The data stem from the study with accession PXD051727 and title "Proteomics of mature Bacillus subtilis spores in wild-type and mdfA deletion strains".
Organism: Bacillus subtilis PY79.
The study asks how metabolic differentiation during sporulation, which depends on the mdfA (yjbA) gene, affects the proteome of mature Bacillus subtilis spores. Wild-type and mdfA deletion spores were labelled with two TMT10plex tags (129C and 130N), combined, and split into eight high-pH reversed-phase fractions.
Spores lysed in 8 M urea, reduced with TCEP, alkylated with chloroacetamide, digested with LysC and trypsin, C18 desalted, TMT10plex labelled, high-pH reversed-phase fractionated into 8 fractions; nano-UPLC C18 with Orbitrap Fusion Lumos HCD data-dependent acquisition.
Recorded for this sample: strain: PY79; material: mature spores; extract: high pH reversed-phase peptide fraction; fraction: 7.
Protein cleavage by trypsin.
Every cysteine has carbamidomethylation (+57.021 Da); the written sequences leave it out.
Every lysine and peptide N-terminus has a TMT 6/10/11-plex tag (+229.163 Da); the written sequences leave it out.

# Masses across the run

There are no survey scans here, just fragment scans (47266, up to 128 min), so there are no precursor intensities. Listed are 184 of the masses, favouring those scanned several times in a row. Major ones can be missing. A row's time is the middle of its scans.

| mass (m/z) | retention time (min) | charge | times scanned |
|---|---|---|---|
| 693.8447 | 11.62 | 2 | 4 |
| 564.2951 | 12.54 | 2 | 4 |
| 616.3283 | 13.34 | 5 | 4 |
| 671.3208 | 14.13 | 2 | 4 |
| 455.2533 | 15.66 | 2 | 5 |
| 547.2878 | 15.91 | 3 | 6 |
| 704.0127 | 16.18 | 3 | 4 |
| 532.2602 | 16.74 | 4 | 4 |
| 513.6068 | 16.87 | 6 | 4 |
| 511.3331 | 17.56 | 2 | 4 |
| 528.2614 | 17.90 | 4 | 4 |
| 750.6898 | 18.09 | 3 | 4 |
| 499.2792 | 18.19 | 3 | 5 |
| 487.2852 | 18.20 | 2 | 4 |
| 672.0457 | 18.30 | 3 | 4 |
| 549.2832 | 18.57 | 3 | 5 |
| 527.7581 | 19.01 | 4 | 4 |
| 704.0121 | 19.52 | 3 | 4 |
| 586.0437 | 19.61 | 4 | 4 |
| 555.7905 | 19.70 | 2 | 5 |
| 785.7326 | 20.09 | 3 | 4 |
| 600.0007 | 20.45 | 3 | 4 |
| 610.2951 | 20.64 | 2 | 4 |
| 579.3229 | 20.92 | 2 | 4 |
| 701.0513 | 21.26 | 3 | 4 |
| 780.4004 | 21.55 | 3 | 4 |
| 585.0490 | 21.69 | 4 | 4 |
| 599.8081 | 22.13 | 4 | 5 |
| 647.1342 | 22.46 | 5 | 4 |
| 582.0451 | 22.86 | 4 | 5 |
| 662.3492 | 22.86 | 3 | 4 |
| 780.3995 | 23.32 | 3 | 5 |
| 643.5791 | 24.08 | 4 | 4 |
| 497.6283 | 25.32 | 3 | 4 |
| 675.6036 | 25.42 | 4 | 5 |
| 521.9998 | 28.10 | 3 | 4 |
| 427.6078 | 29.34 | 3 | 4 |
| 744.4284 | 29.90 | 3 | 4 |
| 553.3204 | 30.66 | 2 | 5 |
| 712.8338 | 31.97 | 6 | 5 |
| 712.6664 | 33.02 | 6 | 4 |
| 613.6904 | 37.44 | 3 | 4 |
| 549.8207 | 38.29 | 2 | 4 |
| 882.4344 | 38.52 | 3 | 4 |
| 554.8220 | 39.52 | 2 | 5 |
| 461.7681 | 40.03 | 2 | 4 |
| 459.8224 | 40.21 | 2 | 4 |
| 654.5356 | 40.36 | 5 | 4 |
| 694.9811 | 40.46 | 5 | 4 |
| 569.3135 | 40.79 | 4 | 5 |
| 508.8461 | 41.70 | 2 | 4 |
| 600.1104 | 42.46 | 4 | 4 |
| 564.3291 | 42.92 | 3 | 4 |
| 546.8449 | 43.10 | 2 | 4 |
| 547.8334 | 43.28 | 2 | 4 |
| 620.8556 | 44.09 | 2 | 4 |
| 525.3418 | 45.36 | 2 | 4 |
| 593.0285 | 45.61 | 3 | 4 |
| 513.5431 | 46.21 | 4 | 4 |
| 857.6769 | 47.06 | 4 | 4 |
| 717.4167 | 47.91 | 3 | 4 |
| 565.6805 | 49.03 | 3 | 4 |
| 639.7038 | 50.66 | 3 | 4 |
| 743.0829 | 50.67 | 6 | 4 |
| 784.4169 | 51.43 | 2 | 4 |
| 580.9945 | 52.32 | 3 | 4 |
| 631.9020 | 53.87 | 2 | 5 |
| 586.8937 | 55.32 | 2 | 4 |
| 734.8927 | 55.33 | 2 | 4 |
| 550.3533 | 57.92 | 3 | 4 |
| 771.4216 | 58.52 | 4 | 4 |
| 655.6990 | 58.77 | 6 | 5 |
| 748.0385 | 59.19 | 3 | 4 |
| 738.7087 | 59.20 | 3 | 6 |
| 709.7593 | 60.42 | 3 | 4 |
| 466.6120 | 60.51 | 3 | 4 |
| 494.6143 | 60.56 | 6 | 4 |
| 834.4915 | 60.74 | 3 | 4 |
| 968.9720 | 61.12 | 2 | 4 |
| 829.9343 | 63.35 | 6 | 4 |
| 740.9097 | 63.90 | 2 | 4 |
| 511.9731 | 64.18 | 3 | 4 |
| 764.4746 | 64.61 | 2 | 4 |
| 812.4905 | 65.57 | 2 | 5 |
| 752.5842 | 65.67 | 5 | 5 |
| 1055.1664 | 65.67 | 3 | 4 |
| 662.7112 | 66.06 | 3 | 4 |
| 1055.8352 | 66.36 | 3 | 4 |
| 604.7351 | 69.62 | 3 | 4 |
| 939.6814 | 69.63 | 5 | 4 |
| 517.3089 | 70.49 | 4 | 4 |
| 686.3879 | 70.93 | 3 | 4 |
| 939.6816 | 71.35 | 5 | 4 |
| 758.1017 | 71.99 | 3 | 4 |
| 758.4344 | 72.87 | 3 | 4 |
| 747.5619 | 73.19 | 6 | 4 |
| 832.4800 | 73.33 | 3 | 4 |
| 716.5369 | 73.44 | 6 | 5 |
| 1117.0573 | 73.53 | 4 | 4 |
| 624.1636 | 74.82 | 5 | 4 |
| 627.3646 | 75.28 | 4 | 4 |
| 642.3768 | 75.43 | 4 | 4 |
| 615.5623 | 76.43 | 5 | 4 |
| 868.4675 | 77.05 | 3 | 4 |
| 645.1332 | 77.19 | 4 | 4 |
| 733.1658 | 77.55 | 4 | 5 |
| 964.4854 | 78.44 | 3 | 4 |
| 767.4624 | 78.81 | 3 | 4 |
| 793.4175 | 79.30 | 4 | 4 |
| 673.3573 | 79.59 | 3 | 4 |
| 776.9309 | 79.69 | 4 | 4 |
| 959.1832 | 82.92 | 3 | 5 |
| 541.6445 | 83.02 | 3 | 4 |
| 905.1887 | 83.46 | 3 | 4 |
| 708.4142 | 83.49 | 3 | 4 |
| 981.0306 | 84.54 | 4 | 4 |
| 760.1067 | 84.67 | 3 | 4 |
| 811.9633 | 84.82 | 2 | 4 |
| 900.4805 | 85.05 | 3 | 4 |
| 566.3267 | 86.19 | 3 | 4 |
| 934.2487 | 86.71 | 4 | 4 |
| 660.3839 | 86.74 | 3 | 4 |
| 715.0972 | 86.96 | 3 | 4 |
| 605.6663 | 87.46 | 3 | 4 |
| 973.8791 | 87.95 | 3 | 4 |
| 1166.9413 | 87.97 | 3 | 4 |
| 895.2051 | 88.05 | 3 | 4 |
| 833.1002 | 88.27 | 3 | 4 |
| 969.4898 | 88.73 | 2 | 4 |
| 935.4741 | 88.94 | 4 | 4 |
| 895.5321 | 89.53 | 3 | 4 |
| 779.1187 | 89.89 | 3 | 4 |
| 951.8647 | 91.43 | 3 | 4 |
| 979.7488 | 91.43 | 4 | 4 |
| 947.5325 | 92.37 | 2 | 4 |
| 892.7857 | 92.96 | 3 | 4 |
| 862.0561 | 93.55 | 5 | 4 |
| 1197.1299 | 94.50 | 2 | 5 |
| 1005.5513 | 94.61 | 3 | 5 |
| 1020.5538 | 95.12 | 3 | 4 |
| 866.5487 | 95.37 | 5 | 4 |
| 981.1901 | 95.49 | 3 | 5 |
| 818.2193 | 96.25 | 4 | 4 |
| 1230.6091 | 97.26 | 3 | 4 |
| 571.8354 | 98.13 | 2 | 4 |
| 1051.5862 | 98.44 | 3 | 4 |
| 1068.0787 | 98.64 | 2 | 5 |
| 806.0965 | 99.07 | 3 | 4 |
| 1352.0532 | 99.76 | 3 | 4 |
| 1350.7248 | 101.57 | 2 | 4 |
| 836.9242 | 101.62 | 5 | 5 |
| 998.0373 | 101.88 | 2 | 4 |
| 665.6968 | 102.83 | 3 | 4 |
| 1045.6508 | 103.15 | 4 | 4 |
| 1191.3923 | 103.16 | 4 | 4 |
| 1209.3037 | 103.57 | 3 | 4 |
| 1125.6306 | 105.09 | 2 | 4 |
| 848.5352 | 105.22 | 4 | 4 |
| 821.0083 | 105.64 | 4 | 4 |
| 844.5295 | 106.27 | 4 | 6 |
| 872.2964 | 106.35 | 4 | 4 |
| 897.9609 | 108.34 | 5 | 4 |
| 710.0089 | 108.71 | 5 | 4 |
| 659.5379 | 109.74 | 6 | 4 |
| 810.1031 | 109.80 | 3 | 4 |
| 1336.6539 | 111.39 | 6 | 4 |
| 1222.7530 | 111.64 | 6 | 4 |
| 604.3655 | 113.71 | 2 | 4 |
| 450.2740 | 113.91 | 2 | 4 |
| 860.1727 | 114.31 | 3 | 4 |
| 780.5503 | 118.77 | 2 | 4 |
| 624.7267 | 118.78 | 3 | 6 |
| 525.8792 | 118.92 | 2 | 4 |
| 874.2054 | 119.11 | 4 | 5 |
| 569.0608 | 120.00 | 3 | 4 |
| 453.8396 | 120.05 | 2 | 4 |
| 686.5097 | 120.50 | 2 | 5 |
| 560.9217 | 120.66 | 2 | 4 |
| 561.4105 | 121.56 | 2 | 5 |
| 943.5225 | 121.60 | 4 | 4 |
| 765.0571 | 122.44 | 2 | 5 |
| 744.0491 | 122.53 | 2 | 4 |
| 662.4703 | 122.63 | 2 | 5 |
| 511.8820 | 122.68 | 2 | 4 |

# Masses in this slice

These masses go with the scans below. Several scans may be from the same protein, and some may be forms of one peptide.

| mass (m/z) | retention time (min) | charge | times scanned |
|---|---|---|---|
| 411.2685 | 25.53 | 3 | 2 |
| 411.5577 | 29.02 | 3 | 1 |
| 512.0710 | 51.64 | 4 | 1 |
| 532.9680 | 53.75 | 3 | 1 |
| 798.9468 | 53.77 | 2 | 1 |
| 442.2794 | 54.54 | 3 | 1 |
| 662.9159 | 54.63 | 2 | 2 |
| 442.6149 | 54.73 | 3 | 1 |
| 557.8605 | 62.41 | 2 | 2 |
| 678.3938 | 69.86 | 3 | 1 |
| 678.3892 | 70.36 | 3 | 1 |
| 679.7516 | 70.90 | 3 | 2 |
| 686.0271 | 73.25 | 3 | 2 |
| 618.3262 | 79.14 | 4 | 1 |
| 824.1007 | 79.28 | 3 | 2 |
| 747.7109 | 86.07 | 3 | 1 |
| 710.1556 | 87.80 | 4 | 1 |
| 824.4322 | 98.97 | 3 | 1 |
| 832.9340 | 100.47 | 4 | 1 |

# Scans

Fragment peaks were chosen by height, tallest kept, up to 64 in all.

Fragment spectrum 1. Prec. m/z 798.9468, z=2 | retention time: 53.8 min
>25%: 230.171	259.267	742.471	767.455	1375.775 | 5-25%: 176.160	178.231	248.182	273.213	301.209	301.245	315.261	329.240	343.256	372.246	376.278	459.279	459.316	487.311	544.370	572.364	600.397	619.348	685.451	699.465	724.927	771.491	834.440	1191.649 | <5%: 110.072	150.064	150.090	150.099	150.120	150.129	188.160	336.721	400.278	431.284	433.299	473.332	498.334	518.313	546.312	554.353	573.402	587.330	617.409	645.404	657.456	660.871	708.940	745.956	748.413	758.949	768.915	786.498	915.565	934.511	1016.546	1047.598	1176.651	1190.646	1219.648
Candidate: IGSLVSQCM[Oxidation]K
Chance of being right: 90%
Source protein: D-3-phosphoglycerate dehydrogenase (serA, P35136)
Marked peaks: tag ion (230.171) | a1+ (315.261) | b1+ (343.256) | y1+ (376.278) | b2+ (400.278) | a3+ (459.316) | b3+ (487.311) | b4+ (600.397) | y3-CH4SO+ (619.348) | b5+ (699.465) | b6+ (786.498) | y5-CH4SO+ (834.440) | y9-CH4SO+ (1190.646)

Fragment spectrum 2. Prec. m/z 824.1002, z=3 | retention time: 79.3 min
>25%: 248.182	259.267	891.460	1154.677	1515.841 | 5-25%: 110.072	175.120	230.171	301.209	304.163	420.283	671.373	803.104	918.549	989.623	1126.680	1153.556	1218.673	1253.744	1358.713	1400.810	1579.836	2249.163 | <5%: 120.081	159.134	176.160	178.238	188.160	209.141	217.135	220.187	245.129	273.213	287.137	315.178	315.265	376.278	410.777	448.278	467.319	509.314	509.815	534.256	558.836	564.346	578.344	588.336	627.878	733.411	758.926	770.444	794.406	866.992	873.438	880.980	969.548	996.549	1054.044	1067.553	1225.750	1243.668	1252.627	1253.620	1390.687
Candidate: ARAFGM[Oxidation]TVHVFDPFLTEER via the M+2 peak
Chance of being right: 80%
Source protein: D-3-phosphoglycerate dehydrogenase (serA, P35136), if the peptide is right
Marked peaks: imm. H (110.072) | imm. F (120.081) | y1+ (175.120) | tag ion (230.171) | a1+ (273.213) | y2-NH3+ (287.137) | b1+ (301.209) | y2+ (304.163) | y4+ (534.256) | y6+ (794.406) | y7+ (891.460) | y9+ (1153.556) | y10+ (1252.627) | y10+ isotope (1253.620)

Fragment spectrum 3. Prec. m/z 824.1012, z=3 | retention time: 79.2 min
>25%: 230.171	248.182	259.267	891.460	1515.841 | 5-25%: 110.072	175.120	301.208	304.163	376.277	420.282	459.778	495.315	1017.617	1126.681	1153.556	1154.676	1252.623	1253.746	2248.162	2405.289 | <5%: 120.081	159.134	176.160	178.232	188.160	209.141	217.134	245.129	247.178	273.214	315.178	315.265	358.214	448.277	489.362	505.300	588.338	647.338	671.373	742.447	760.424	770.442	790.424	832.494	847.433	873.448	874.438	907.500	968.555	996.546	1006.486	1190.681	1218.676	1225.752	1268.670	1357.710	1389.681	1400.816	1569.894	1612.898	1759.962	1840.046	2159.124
Candidate: ARAFGM[Oxidation]TVHVFDPFLTEER via the M+2 peak
Chance of being right: 90%
Source protein: D-3-phosphoglycerate dehydrogenase (serA, P35136)
Marked peaks: imm. H (110.072) | imm. F (120.081) | y1+ (175.120) | tag ion (230.171) | a1+ (273.214) | b1+ (301.208) | y2+ (304.163) | int(PFL) (358.214) | y5+ (647.338) | y7-H2O+ (873.448) | y7-NH3+ (874.438) | y7+ (891.460) | y8+ (1006.486) | y9+ (1153.556) | y10+ (1252.623) | y11+ (1389.681)

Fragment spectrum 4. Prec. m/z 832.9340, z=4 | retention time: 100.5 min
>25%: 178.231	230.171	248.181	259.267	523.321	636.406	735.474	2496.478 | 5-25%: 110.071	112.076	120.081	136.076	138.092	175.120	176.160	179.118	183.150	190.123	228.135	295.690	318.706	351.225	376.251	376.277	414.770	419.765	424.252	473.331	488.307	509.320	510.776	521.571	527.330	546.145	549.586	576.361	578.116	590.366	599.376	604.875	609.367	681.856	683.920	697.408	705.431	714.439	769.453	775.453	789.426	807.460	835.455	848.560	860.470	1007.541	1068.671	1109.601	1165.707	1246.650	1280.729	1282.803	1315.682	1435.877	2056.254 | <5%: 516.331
Candidate: HGVIVINAPN[Deamidated]GNTISTAEHTFAM[Oxidation]ISSLMR via the M+1 peak
Chance of being right: 30%
Competing matches: HGVIVINAPNGNTISTAEHTFAM[Oxidation]ISSLMR via the M+2 peak [10%]; HGVIVINAPNGNTISTAEHTFAMISSLM[Oxidation]R via the M+2 peak [10%]; HGVIVIN[Deamidated]APNGNTISTAEHTFAM[Oxidation]ISSLMR via the M+1 peak [5%]
Source protein: D-3-phosphoglycerate dehydrogenase (serA, P35136), if the peptide is right
Marked peaks under the best match: imm. H (110.071) | imm. F (120.081) | y1+ (175.120) | tag ion (230.171) | b4++ (318.706) | b2+ (424.252) | b3+ (523.321) | b4+ (636.406) | b5+ (735.474) | y7-CH4SO+ (789.426) | b6+ (848.560) | y8-CH4SO+ (860.470) | y9-CH4SO+ (1007.541)

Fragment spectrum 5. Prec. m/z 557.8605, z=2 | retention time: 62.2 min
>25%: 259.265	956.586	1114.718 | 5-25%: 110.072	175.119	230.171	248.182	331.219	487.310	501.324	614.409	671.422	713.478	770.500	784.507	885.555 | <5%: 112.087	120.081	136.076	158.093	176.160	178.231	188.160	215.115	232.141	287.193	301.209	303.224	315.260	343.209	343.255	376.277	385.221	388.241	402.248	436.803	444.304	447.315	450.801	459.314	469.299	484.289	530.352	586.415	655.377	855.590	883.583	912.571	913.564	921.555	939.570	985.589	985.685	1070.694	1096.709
Candidate: TLGIVGLGR
Chance of being right: 99%
Source protein: D-3-phosphoglycerate dehydrogenase (serA, P35136)
Marked peaks: imm. R-NH3 (112.087) | y1-NH3+ (158.093) | y1+ (175.119) | y2-NH3+ (215.115) | tag ion (230.171) | y2+ (232.141) | a1+ (303.224) | b1+ (331.219) | y4-NH3+ (385.221) | y4+ (402.248) | b2+ (444.304) | y5-NH3+ (484.289) | b3+ (501.324) | a4+ (586.415) | b4+ (614.409) | y7+ (671.422) | b5+ (713.478) | b6+ (770.500) | y8+ (784.507) | a7+ (855.590) | b7+ (883.583) | parent+ (1114.718)

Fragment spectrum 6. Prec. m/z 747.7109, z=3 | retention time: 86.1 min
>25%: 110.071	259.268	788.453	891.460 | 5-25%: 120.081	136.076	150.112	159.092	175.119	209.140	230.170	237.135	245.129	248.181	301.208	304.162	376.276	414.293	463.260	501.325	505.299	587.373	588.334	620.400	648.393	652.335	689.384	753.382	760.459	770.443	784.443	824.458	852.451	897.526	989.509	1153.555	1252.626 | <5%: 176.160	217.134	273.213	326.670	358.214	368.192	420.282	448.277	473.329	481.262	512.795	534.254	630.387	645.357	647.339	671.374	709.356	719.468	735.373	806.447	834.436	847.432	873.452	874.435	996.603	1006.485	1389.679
Candidate: AFGM[Oxidation]TVHVFDPFLTEER
Chance of being right: 99%
Source protein: D-3-phosphoglycerate dehydrogenase (serA, P35136)
Marked peaks: imm. H (110.071) | imm. F (120.081) | y1+ (175.119) | int(VH-CO) (209.140) | int(PF-CO) (217.134) | tag ion (230.170) | int(VH) (237.135) | int(PF) (245.129) | a1+ (273.213) | b1+ (301.208) | y2+ (304.162) | int(PFL) (358.214) | a2+ (420.282) | b2+ (448.277) | b3+ (505.299) | y4+ (534.254) | b4-CH4SO+ (588.334) | y5+ (647.339) | b4+ (652.335) | b5-CH4SO+ (689.384) | b5-H2O+ (735.373) | b5+ (753.382) | b6-CH4SO+ (788.453) | a6+ (824.458) | b6-H2O+ (834.436) | b6+ (852.451) | y7-H2O+ (873.452) | y7-NH3+ (874.435) | y7+ (891.460) | b7+ (989.509) | y8+ (1006.485) | y9+ (1153.555) | y10+ (1252.626) | y11+ (1389.679)

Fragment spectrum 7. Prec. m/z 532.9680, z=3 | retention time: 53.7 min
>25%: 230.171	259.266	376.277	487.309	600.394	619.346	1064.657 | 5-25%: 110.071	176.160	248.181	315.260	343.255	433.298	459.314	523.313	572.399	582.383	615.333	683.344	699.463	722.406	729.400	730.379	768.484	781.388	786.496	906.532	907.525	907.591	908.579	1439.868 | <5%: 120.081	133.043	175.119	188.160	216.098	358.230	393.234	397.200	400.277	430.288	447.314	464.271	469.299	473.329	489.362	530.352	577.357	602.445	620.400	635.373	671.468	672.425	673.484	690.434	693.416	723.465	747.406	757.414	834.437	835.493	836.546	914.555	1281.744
Same neutral mass as scan 1, in a different charge state and at about the same time. Shared peaks include that scan's b1+, b2+, b3+, b4+, b5+, b6+ and y1+.
Candidate: IGSLVSQCM[Oxidation]K
Chance of being right: 99%
Source protein: D-3-phosphoglycerate dehydrogenase (serA, P35136)
Marked peaks: imm. C(cam) (133.043) | tag ion (230.171) | a1+ (315.260) | b1+ (343.255) | y1+ (376.277) | b2+ (400.277) | a3+ (459.314) | b3-H2O+ (469.299) | b3+ (487.309) | y2+ (523.313) | a4+ (572.399) | b4-H2O+ (582.383) | b4+ (600.394) | y3-CH4SO+ (619.346) | a5+ (671.468) | y3+ (683.344) | b5+ (699.463) | y4-CH4SO+ (747.406) | b6-H2O+ (768.484) | b6+ (786.496) | y5-CH4SO+ (834.437) | b7+ (914.555)

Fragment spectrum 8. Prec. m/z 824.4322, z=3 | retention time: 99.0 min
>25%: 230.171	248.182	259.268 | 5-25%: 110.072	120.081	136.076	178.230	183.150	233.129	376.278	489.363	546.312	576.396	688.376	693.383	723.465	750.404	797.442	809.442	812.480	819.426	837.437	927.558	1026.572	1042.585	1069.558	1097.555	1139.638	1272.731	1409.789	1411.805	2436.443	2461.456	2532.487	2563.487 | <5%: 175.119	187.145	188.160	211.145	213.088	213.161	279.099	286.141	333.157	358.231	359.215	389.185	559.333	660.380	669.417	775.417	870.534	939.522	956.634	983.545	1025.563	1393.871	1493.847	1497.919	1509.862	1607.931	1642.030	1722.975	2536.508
Candidate: QTSFGSPYFSPN[Deamidated]GFFSLK via the M+1 peak
Chance of being right: 90%
Source protein: Spore germination protein A1 (gerAA, P07868)
Marked peaks: imm. F (120.081) | imm. Y (136.076) | tag ion (230.171) | b1+ (358.231) | y1+ (376.278) | int(FGSP) (389.185) | y2+ (489.363) | b3+ (546.312) | y3+ (576.396) | b4+ (693.383) | y4+ (723.465) | b5+ (750.404) | a6+ (809.442) | b6-H2O+ (819.426) | b6+ (837.437) | y5+ (870.534) | y6+ (927.558) | y7-NH3+ (1025.563) | y7-NH3+ isotope (1026.572) | y7+ (1042.585) | a8+ (1069.558) | b8+ (1097.555) | y8+ (1139.638)

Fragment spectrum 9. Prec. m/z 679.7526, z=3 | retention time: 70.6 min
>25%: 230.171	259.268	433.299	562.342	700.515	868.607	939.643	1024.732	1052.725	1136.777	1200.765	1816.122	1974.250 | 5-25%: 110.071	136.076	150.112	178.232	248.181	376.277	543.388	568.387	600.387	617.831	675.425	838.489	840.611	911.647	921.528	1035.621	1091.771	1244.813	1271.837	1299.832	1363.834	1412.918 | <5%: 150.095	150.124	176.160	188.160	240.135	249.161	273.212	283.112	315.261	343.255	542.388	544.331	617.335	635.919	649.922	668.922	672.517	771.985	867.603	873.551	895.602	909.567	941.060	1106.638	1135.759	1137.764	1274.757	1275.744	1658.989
Candidate: LKPAAIM[Oxidation]YIEGK
Chance of being right: 99%
Source protein: Spore germination protein A1 (gerAA, P07868)
Marked peaks: imm. Y (136.076) | tag ion (230.171) | int(PAA) (240.135) | a1+ (315.261) | b1+ (343.255) | y1+ (376.277) | y2+ (433.299) | y3-H2O+ (544.331) | y3+ (562.342) | b7++ (600.387) | a2+ (672.517) | y4+ (675.425) | b2+ (700.515) | y5+ (838.489) | a4+ (840.611) | b4+ (868.607) | a5+ (911.647) | y6-CH4SO+ (921.528) | b5+ (939.643) | a6+ (1024.732) | b6+ (1052.725) | b7-CH4SO+ (1135.759)

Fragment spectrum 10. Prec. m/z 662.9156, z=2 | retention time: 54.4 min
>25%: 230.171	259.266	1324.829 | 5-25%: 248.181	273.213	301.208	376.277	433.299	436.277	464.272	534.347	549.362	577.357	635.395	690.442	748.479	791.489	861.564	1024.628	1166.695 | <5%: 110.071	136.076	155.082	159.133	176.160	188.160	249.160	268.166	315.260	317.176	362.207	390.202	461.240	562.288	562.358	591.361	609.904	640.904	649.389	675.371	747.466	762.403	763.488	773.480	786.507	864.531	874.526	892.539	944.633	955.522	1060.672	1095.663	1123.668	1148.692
Candidate: AYILTTGK
Chance of being right: 99%
Source protein: Spore germination protein A1 (gerAA, P07868)
Marked peaks: imm. Y (136.076) | tag ion (230.171) | a1+ (273.213) | b1+ (301.208) | y1+ (376.277) | y2+ (433.299) | a2+ (436.277) | b2+ (464.272) | y3+ (534.347) | a3+ (549.362) | b3+ (577.357) | y4+ (635.395) | b4+ (690.442) | y5+ (748.479) | b5-H2O+ (773.480) | b5+ (791.489) | y6+ (861.564) | b6-H2O+ (874.526) | b6+ (892.539) | y7+ (1024.628) | parent+ (1324.829)
Another precursor seems to contribute: CATLSWK/2 at m/z 662.38, with b2+ (461.240) | b3+ (562.288) | y2+ (562.358) | y3+ (649.389) | b4+ (675.371) | b5+ (762.403)

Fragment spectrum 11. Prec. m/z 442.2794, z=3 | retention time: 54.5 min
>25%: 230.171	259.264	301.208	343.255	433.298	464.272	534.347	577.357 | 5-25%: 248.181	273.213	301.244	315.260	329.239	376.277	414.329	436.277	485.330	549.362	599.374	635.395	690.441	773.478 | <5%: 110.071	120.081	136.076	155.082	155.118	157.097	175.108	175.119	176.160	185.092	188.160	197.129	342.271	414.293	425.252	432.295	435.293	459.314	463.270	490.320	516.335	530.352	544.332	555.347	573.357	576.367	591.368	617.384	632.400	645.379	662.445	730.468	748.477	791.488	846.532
Same neutral mass as scan 10, at another charge and at about the same time. The peaks in common include scan 10's b3+, b4+, b5+, y1+, y2+, y3+, y4+ and y5+.
Candidate: AYILTTGK
Chance of being right: 99%
Source protein: Spore germination protein A1 (gerAA, P07868)
Marked peaks: imm. Y (136.076) | tag ion (230.171) | a1+ (273.213) | b1+ (301.208) | y1+ (376.277) | y2+ (433.298) | parent-H2O+++ (436.277) | b2+ (464.272) | y3-H2O+ (516.335) | y3+ (534.347) | a3+ (549.362) | b3+ (577.357) | y4-H2O+ (617.384) | y4+ (635.395) | a4+ (662.445) | b4+ (690.441) | y5-H2O+ (730.468) | y5+ (748.477) | b5-H2O+ (773.478) | b5+ (791.488)

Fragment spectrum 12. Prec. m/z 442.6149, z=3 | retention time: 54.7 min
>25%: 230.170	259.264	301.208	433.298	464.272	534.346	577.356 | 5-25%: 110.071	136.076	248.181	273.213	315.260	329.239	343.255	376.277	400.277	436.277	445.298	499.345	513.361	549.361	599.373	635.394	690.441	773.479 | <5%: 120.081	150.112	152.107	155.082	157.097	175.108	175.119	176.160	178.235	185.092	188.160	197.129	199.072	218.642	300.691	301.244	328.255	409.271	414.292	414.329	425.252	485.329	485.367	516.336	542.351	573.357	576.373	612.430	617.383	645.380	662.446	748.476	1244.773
Candidate: AYILTTGK via the M+1 peak
Chance of being right: 99%
Source protein: Spore germination protein A1 (gerAA, P07868)
Marked peaks: imm. Y (136.076) | tag ion (230.170) | a1+ (273.213) | b1+ (301.208) | y1+ (376.277) | y2+ (433.298) | parent-H2O+++ (436.277) | b2+ (464.272) | y3-H2O+ (516.336) | y3+ (534.346) | a3+ (549.361) | b3+ (577.356) | y4-H2O+ (617.383) | y4+ (635.394) | a4+ (662.446) | b4+ (690.441) | y5+ (748.476) | b5-H2O+ (773.479)

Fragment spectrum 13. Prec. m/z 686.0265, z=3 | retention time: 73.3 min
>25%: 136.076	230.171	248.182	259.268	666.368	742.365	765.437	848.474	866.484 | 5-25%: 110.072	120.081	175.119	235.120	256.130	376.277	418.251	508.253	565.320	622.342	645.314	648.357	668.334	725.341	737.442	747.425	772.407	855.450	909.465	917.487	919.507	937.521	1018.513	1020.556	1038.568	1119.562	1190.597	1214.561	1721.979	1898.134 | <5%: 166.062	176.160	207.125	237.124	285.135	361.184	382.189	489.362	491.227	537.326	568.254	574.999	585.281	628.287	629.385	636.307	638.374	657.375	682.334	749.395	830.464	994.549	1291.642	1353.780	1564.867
Candidate: STFTVTATYIPHFGER
Chance of being right: 99%
Source protein: D-3-phosphoglycerate dehydrogenase (serA, P35136)
Marked peaks: imm. H (110.072) | imm. F (120.081) | imm. Y (136.076) | y1+ (175.119) | int(PH-CO) (207.125) | tag ion (230.171) | int(PH) (235.120) | int(HF) (285.135) | y3+ (361.184) | int(PHF) (382.189) | b2+ (418.251) | y4-NH3+ (491.227) | y4+ (508.253) | a3+ (537.326) | b3+ (565.320) | int(PHFGE) (568.254) | y5-NH3+ (628.287) | a4+ (638.374) | y5+ (645.314) | b4-H2O+ (648.357) | b4+ (666.368) | y6-NH3+ (725.341) | a5+ (737.442) | y6+ (742.365) | b5-H2O+ (747.425) | b5+ (765.437) | b6-H2O+ (848.474) | y7+ (855.450) | b6+ (866.484) | b7-H2O+ (919.507) | b7+ (937.521) | y8+ (1018.513) | b8-H2O+ (1020.556) | b8+ (1038.568) | y9+ (1119.562) | y10+ (1190.597) | y11+ (1291.642)

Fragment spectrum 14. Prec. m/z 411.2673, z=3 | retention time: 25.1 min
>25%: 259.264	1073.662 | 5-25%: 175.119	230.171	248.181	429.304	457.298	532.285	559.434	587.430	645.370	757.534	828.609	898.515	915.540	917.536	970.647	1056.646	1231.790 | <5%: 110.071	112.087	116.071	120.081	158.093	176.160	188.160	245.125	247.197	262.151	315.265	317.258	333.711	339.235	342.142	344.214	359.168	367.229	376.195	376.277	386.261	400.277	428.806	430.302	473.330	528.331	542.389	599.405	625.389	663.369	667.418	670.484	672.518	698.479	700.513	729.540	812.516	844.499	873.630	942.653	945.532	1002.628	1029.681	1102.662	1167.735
Candidate: KIGVNSR
Chance of being right: 99%
Source protein: D-3-phosphoglycerate dehydrogenase (serA, P35136)
Marked peaks: imm. R-NH3 (112.087) | y1-NH3+ (158.093) | y1+ (175.119) | tag ion (230.171) | y2-NH3+ (245.125) | y2+ (262.151) | y3-NH3+ (359.168) | y3+ (376.195) | b4++ (428.806) | y5+ (532.285) | a1+ (559.434) | b1+ (587.430) | y6+ (645.370) | a2+ (672.518) | b2+ (700.513) | a3+ (729.540) | b3+ (757.534) | a5+ (942.653) | b5+ (970.647) | parent+ (1231.790)

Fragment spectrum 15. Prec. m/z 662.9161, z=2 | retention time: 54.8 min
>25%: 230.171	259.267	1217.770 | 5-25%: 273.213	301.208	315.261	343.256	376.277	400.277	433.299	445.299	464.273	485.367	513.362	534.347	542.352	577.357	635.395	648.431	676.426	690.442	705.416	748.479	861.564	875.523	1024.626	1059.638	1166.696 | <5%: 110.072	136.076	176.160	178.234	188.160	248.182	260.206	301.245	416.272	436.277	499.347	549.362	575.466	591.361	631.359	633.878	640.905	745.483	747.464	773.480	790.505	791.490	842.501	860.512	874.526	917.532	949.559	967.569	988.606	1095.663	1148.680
Same precursor as scan 10 and at about the same time. Recurring here: scan 10's b5+, y1+, y2+, y3+, y4+, y5+, y6+ and y7+.
Candidate: AYILTTGK
Chance of being right: 99%
Source protein: Spore germination protein A1 (gerAA, P07868)
Marked peaks: imm. Y (136.076) | tag ion (230.171) | a1+ (273.213) | b1+ (301.208) | y1+ (376.277) | y2-NH3+ (416.272) | y2+ (433.299) | a2+ (436.277) | b2+ (464.273) | y3+ (534.347) | a3+ (549.362) | b3+ (577.357) | y4+ (635.395) | b4+ (690.442) | y5+ (748.479) | b5-H2O+ (773.480) | b5+ (791.490) | y6+ (861.564) | b6-H2O+ (874.526) | b7+ (949.559) | y7+ (1024.626)

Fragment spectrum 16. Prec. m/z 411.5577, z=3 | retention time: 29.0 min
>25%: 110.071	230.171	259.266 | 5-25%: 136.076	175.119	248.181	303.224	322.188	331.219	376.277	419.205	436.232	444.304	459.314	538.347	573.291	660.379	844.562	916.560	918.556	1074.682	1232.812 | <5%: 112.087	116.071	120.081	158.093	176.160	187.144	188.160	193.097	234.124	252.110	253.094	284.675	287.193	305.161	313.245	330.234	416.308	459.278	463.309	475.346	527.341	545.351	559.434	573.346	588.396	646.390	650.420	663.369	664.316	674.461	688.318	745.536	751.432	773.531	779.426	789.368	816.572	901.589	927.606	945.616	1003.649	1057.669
Candidate: TLTDHNFR
Chance of being right: 99%
Source protein: Cyclic di-AMP receptor A (darA, P37538)
Marked peaks: imm. H (110.071) | imm. R-NH3 (112.087) | imm. F (120.081) | y1-NH3+ (158.093) | y1+ (175.119) | tag ion (230.171) | a1+ (303.224) | y2-NH3+ (305.161) | y2+ (322.188) | b1+ (331.219) | a2+ (416.308) | y3-NH3+ (419.205) | y3+ (436.232) | b2+ (444.304) | b3-H2O+ (527.341) | b3+ (545.351) | y4+ (573.291) | b4+ (660.379) | y5+ (688.318) | b5-H2O+ (779.426) | y6+ (789.368)

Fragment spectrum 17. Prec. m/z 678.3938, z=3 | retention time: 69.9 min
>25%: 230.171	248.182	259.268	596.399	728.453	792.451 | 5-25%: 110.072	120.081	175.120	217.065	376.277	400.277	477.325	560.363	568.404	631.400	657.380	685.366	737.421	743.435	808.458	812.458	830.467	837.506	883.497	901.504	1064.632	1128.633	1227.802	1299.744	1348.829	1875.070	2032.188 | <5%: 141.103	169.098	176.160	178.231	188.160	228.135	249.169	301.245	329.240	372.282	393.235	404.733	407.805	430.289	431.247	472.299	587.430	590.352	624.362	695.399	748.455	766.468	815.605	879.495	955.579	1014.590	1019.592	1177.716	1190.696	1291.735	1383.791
Candidate: GLPVM[Oxidation]SAINLPAM[Oxidation]TK
Chance of being right: 90%
Source protein: D-3-phosphoglycerate dehydrogenase (serA, P35136)
Marked peaks: tag ion (230.171) | a2+ (372.282) | y1+ (376.277) | b2+ (400.277) | y2+ (477.325) | y3-CH4SO+ (560.363) | a4+ (568.404) | b4+ (596.399) | y3+ (624.362) | y4-CH4SO+ (631.400) | y4+ (695.399) | y5-CH4SO+ (728.453) | b5+ (743.435) | b6-CH4SO+ (766.468) | y5+ (792.451) | b6-H2O+ (812.458) | b6+ (830.467) | b7-CH4SO+ (837.506) | b7-H2O+ (883.497) | b7+ (901.504) | y7-CH4SO+ (955.579) | b8+ (1014.590) | b9-CH4SO+ (1064.632) | b9+ (1128.633) | b10-CH4SO+ (1177.716)

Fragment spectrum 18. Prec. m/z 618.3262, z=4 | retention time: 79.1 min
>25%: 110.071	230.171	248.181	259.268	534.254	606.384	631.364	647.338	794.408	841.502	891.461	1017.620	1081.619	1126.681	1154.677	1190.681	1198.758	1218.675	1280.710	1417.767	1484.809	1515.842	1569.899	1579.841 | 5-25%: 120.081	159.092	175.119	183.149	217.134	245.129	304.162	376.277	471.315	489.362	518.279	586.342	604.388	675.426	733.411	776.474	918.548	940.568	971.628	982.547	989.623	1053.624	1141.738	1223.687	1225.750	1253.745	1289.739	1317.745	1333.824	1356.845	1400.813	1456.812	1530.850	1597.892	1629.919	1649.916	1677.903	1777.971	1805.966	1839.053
Candidate: ARAFGM[Oxidation]TVHVFDPFLTEER via the M+2 peak
Chance of being right: 80%
Source protein: D-3-phosphoglycerate dehydrogenase (serA, P35136), if the peptide is right
Marked peaks: imm. H (110.071) | imm. F (120.081) | y1+ (175.119) | tag ion (230.171) | y2+ (304.162) | y4+ (534.254) | y5+ (647.338) | y6+ (794.408) | y7+ (891.461)

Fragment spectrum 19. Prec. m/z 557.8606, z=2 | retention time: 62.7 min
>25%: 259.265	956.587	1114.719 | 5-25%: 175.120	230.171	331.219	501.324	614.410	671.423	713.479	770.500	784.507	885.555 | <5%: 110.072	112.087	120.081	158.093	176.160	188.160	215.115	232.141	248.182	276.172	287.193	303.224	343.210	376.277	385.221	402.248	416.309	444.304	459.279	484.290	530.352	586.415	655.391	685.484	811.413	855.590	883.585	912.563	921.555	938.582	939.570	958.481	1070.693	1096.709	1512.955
The same precursor as scan 5. The peaks in common include that scan's b5+, b6+, b7+, y1+, y2+, y4+, y7+ and y8+.
Candidate: TLGIVGLGR
Chance of being right: 99%
Source protein: D-3-phosphoglycerate dehydrogenase (serA, P35136)
Marked peaks: imm. R-NH3 (112.087) | y1-NH3+ (158.093) | y1+ (175.120) | y2-NH3+ (215.115) | tag ion (230.171) | y2+ (232.141) | a1+ (303.224) | b1+ (331.219) | y4-NH3+ (385.221) | y4+ (402.248) | a2+ (416.309) | b2+ (444.304) | y5-NH3+ (484.290) | b3+ (501.324) | a4+ (586.415) | b4+ (614.410) | y7+ (671.423) | a5+ (685.484) | b5+ (713.479) | b6+ (770.500) | y8+ (784.507) | a7+ (855.590) | b7+ (883.585) | parent+ (1114.719)

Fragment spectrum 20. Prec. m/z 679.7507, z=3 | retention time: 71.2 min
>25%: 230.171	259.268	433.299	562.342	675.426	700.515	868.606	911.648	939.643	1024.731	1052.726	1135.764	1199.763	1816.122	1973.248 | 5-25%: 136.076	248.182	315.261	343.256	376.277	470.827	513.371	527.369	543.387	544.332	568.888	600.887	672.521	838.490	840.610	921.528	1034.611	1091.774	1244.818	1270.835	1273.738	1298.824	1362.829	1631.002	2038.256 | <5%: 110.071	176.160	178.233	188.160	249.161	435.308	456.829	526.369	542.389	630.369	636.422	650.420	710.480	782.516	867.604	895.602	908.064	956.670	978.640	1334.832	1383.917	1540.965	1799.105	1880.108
The same precursor as scan 9. The peaks in common include scan 9's b4+, b5+, b6+, y1+, y2+, y3+, y4+ and y5+.
Candidate: LKPAAIM[Oxidation]YIEGK
Chance of being right: 99%
Source protein: Spore germination protein A1 (gerAA, P07868)
Marked peaks: imm. Y (136.076) | tag ion (230.171) | a1+ (315.261) | b1+ (343.256) | y1+ (376.277) | y2+ (433.299) | y3-H2O+ (544.332) | y3+ (562.342) | a2+ (672.521) | y4+ (675.426) | b2+ (700.515) | y5+ (838.490) | a4+ (840.610) | b4+ (868.606) | a5+ (911.648) | y6-CH4SO+ (921.528) | b5+ (939.643) | a6+ (1024.731) | y7-CH4SO+ (1034.611) | b6+ (1052.726) | b7-CH4SO+ (1135.764) | b7+ (1199.763) | y10-CH4SO+ (1273.738) | b8-CH4SO+ (1298.824) | a8+ (1334.832) | b8+ (1362.829) | b10-CH4SO+ (1540.965) | y11-CH4SO+ (1631.002)

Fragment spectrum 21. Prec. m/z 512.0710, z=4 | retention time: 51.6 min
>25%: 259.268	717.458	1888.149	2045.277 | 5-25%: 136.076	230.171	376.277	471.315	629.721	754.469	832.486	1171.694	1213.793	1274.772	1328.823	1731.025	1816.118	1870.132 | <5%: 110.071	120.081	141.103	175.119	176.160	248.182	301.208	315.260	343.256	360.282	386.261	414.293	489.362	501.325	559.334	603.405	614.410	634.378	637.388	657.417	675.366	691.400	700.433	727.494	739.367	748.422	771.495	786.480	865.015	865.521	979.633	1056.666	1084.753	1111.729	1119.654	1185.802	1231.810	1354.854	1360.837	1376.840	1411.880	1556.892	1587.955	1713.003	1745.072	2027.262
Candidate: ALSLIKEN[Deamidated]GQKR
Chance of being right: 99%
Source protein: Cyclic di-AMP receptor A (darA, P37538)
Marked peaks: y1+ (175.119) | tag ion (230.171) | b1+ (301.208) | b2+ (414.293) | b3+ (501.325) | b4+ (614.410) | y4-NH3+ (700.433) | y4+ (717.458) | b5+ (727.494) | y5+ (832.486) | b6+ (1084.753) | a7+ (1185.802) | b7+ (1213.793) | b8+ (1328.823) | y11+ (1745.072) | parent+ (2045.277)

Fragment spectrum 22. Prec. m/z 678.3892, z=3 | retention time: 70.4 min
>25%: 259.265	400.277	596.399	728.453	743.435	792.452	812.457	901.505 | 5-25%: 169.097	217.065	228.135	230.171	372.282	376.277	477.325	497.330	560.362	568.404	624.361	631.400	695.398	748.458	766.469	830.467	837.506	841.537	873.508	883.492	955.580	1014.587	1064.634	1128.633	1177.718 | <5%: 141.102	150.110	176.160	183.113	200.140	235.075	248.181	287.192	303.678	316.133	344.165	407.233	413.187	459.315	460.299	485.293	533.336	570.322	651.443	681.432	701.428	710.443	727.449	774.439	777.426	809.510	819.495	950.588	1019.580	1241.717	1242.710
Same precursor as scan 17. The peaks in common include scan 17's b7+, b8+, b9+, y1+, y2+, y3+, y4+ and y5+.
Candidate: GLPVM[Oxidation]SAINLPAM[Oxidation]TK
Chance of being right: 99%
Source protein: D-3-phosphoglycerate dehydrogenase (serA, P35136)
Marked peaks: int(PA-CO) (141.102) | int(PA) (169.097) | int(IN-CO) (200.140) | int(M[Oxidation]S-H2O) (217.065) | int(IN) (228.135) | tag ion (230.171) | int(M[Oxidation]S) (235.075) | b1+ (287.192) | y3-H2O++ (303.678) | int(PAM[Oxidation]) (316.133) | int(PVM[Oxidation]) (344.165) | a2+ (372.282) | y1+ (376.277) | b2+ (400.277) | y2-H2O+ (459.315) | y2-NH3+ (460.299) | y2+ (477.325) | b3+ (497.330) | y3-CH4SO+ (560.362) | a4+ (568.404) | b4+ (596.399) | y3+ (624.361) | y4-CH4SO+ (631.400) | y4+ (695.398) | y5-CH4SO+ (728.453) | b5+ (743.435) | b6-CH4SO+ (766.469) | y5-H2O+ (774.439) | y5+ (792.452) | b6-H2O+ (812.457) | b6+ (830.467) | b7-CH4SO+ (837.506) | y6-CH4SO+ (841.537) | a7+ (873.508) | b7-H2O+ (883.492) | b7+ (901.505) | b8-CH4SO+ (950.588) | y7-CH4SO+ (955.580) | b8+ (1014.587) | y7+ (1019.580) | b9-CH4SO+ (1064.634) | b9+ (1128.633) | b10-CH4SO+ (1177.718) | b10+ (1241.717) | b10+ isotope (1242.710)

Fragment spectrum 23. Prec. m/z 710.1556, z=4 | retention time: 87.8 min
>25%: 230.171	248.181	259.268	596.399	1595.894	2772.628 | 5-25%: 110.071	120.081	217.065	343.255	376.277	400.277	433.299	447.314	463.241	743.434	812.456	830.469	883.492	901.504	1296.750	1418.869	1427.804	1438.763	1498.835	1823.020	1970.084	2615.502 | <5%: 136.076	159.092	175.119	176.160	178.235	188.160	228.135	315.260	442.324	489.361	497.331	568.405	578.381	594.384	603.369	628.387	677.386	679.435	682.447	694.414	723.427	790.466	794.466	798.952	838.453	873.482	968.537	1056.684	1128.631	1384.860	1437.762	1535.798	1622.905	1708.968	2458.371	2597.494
Candidate: GLPVM[Oxidation]SAINLPAMTKDEFAK via the M+1 peak
Chance of being right: 98%
Source protein: D-3-phosphoglycerate dehydrogenase (serA, P35136)
Marked peaks: imm. F (120.081) | tag ion (230.171) | y1+ (376.277) | b2+ (400.277) | y2+ (447.314) | b3+ (497.331) | a4+ (568.405) | y3+ (594.384) | b4+ (596.399) | b5-CH4SO+ (679.435) | y4+ (723.427) | b5+ (743.434) | b6-H2O+ (812.456) | b6+ (830.469) | y5+ (838.453) | b7-H2O+ (883.492) | b7+ (901.504) | b9+ (1128.631) | y7+ (1296.750) | y8+ (1427.804) | y9+ (1498.835) | y10+ (1595.894) | y11+ (1708.968) | y12+ (1823.020)

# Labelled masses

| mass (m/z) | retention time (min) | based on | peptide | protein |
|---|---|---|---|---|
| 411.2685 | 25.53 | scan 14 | KIGVNSR | serA |
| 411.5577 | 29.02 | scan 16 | TLTDHNFR | darA |
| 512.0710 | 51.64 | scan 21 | ALSLIKEN[Deamidated]GQKR | darA |
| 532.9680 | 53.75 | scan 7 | IGSLVSQCM[Oxidation]K | serA |
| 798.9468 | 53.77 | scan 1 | IGSLVSQCM[Oxidation]K | serA |
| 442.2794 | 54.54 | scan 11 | AYILTTGK | gerAA |
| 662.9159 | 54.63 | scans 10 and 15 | AYILTTGK | gerAA |
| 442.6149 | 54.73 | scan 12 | AYILTTGK via the M+1 peak | gerAA |
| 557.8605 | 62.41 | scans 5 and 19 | TLGIVGLGR | serA |
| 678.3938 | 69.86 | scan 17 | GLPVM[Oxidation]SAINLPAM[Oxidation]TK | serA |
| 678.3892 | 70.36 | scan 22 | GLPVM[Oxidation]SAINLPAM[Oxidation]TK | serA |
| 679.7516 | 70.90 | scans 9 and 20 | LKPAAIM[Oxidation]YIEGK | gerAA |
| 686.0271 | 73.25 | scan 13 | STFTVTATYIPHFGER | serA |
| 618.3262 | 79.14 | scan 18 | ARAFGM[Oxidation]TVHVFDPFLTEER via the M+2 peak (uncertain) | serA, if the peptide is right |
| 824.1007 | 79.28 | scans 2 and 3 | ARAFGM[Oxidation]TVHVFDPFLTEER via the M+2 peak | serA |
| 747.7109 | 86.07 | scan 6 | AFGM[Oxidation]TVHVFDPFLTEER | serA |
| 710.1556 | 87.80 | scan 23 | GLPVM[Oxidation]SAINLPAMTKDEFAK via the M+1 peak | serA |
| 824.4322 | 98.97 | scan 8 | QTSFGSPYFSPN[Deamidated]GFFSLK via the M+1 peak | gerAA |
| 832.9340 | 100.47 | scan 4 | HGVIVINAPN[Deamidated]GNTISTAEHTFAM[Oxidation]ISSLMR via the M+1 peak (only a guess) | serA, if the peptide is right |

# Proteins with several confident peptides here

- Scans 1, 3, 5, 6, 7, 13, 14, 17, 19, 22 and 23: 8 peptides of D-3-phosphoglycerate dehydrogenase (serA, P35136). These scans cover residues 140-148, 157-175, 178-184, 302-321, 332-341 and 420-435 of its 525 residues. Scans 2, 4 and 18 may belong here too.
- Scans 8, 9, 10, 11, 12, 15 and 20: 3 peptides of Spore germination protein A1 (gerAA, P07868). These scans cover residues 110-117, 171-182 and 434-451 of its 482 residues.
- Scans 16 and 21: 2 peptides of Cyclic di-AMP receptor A (darA, P37538). These scans cover residues 19-26 and 56-67 of its 109 residues.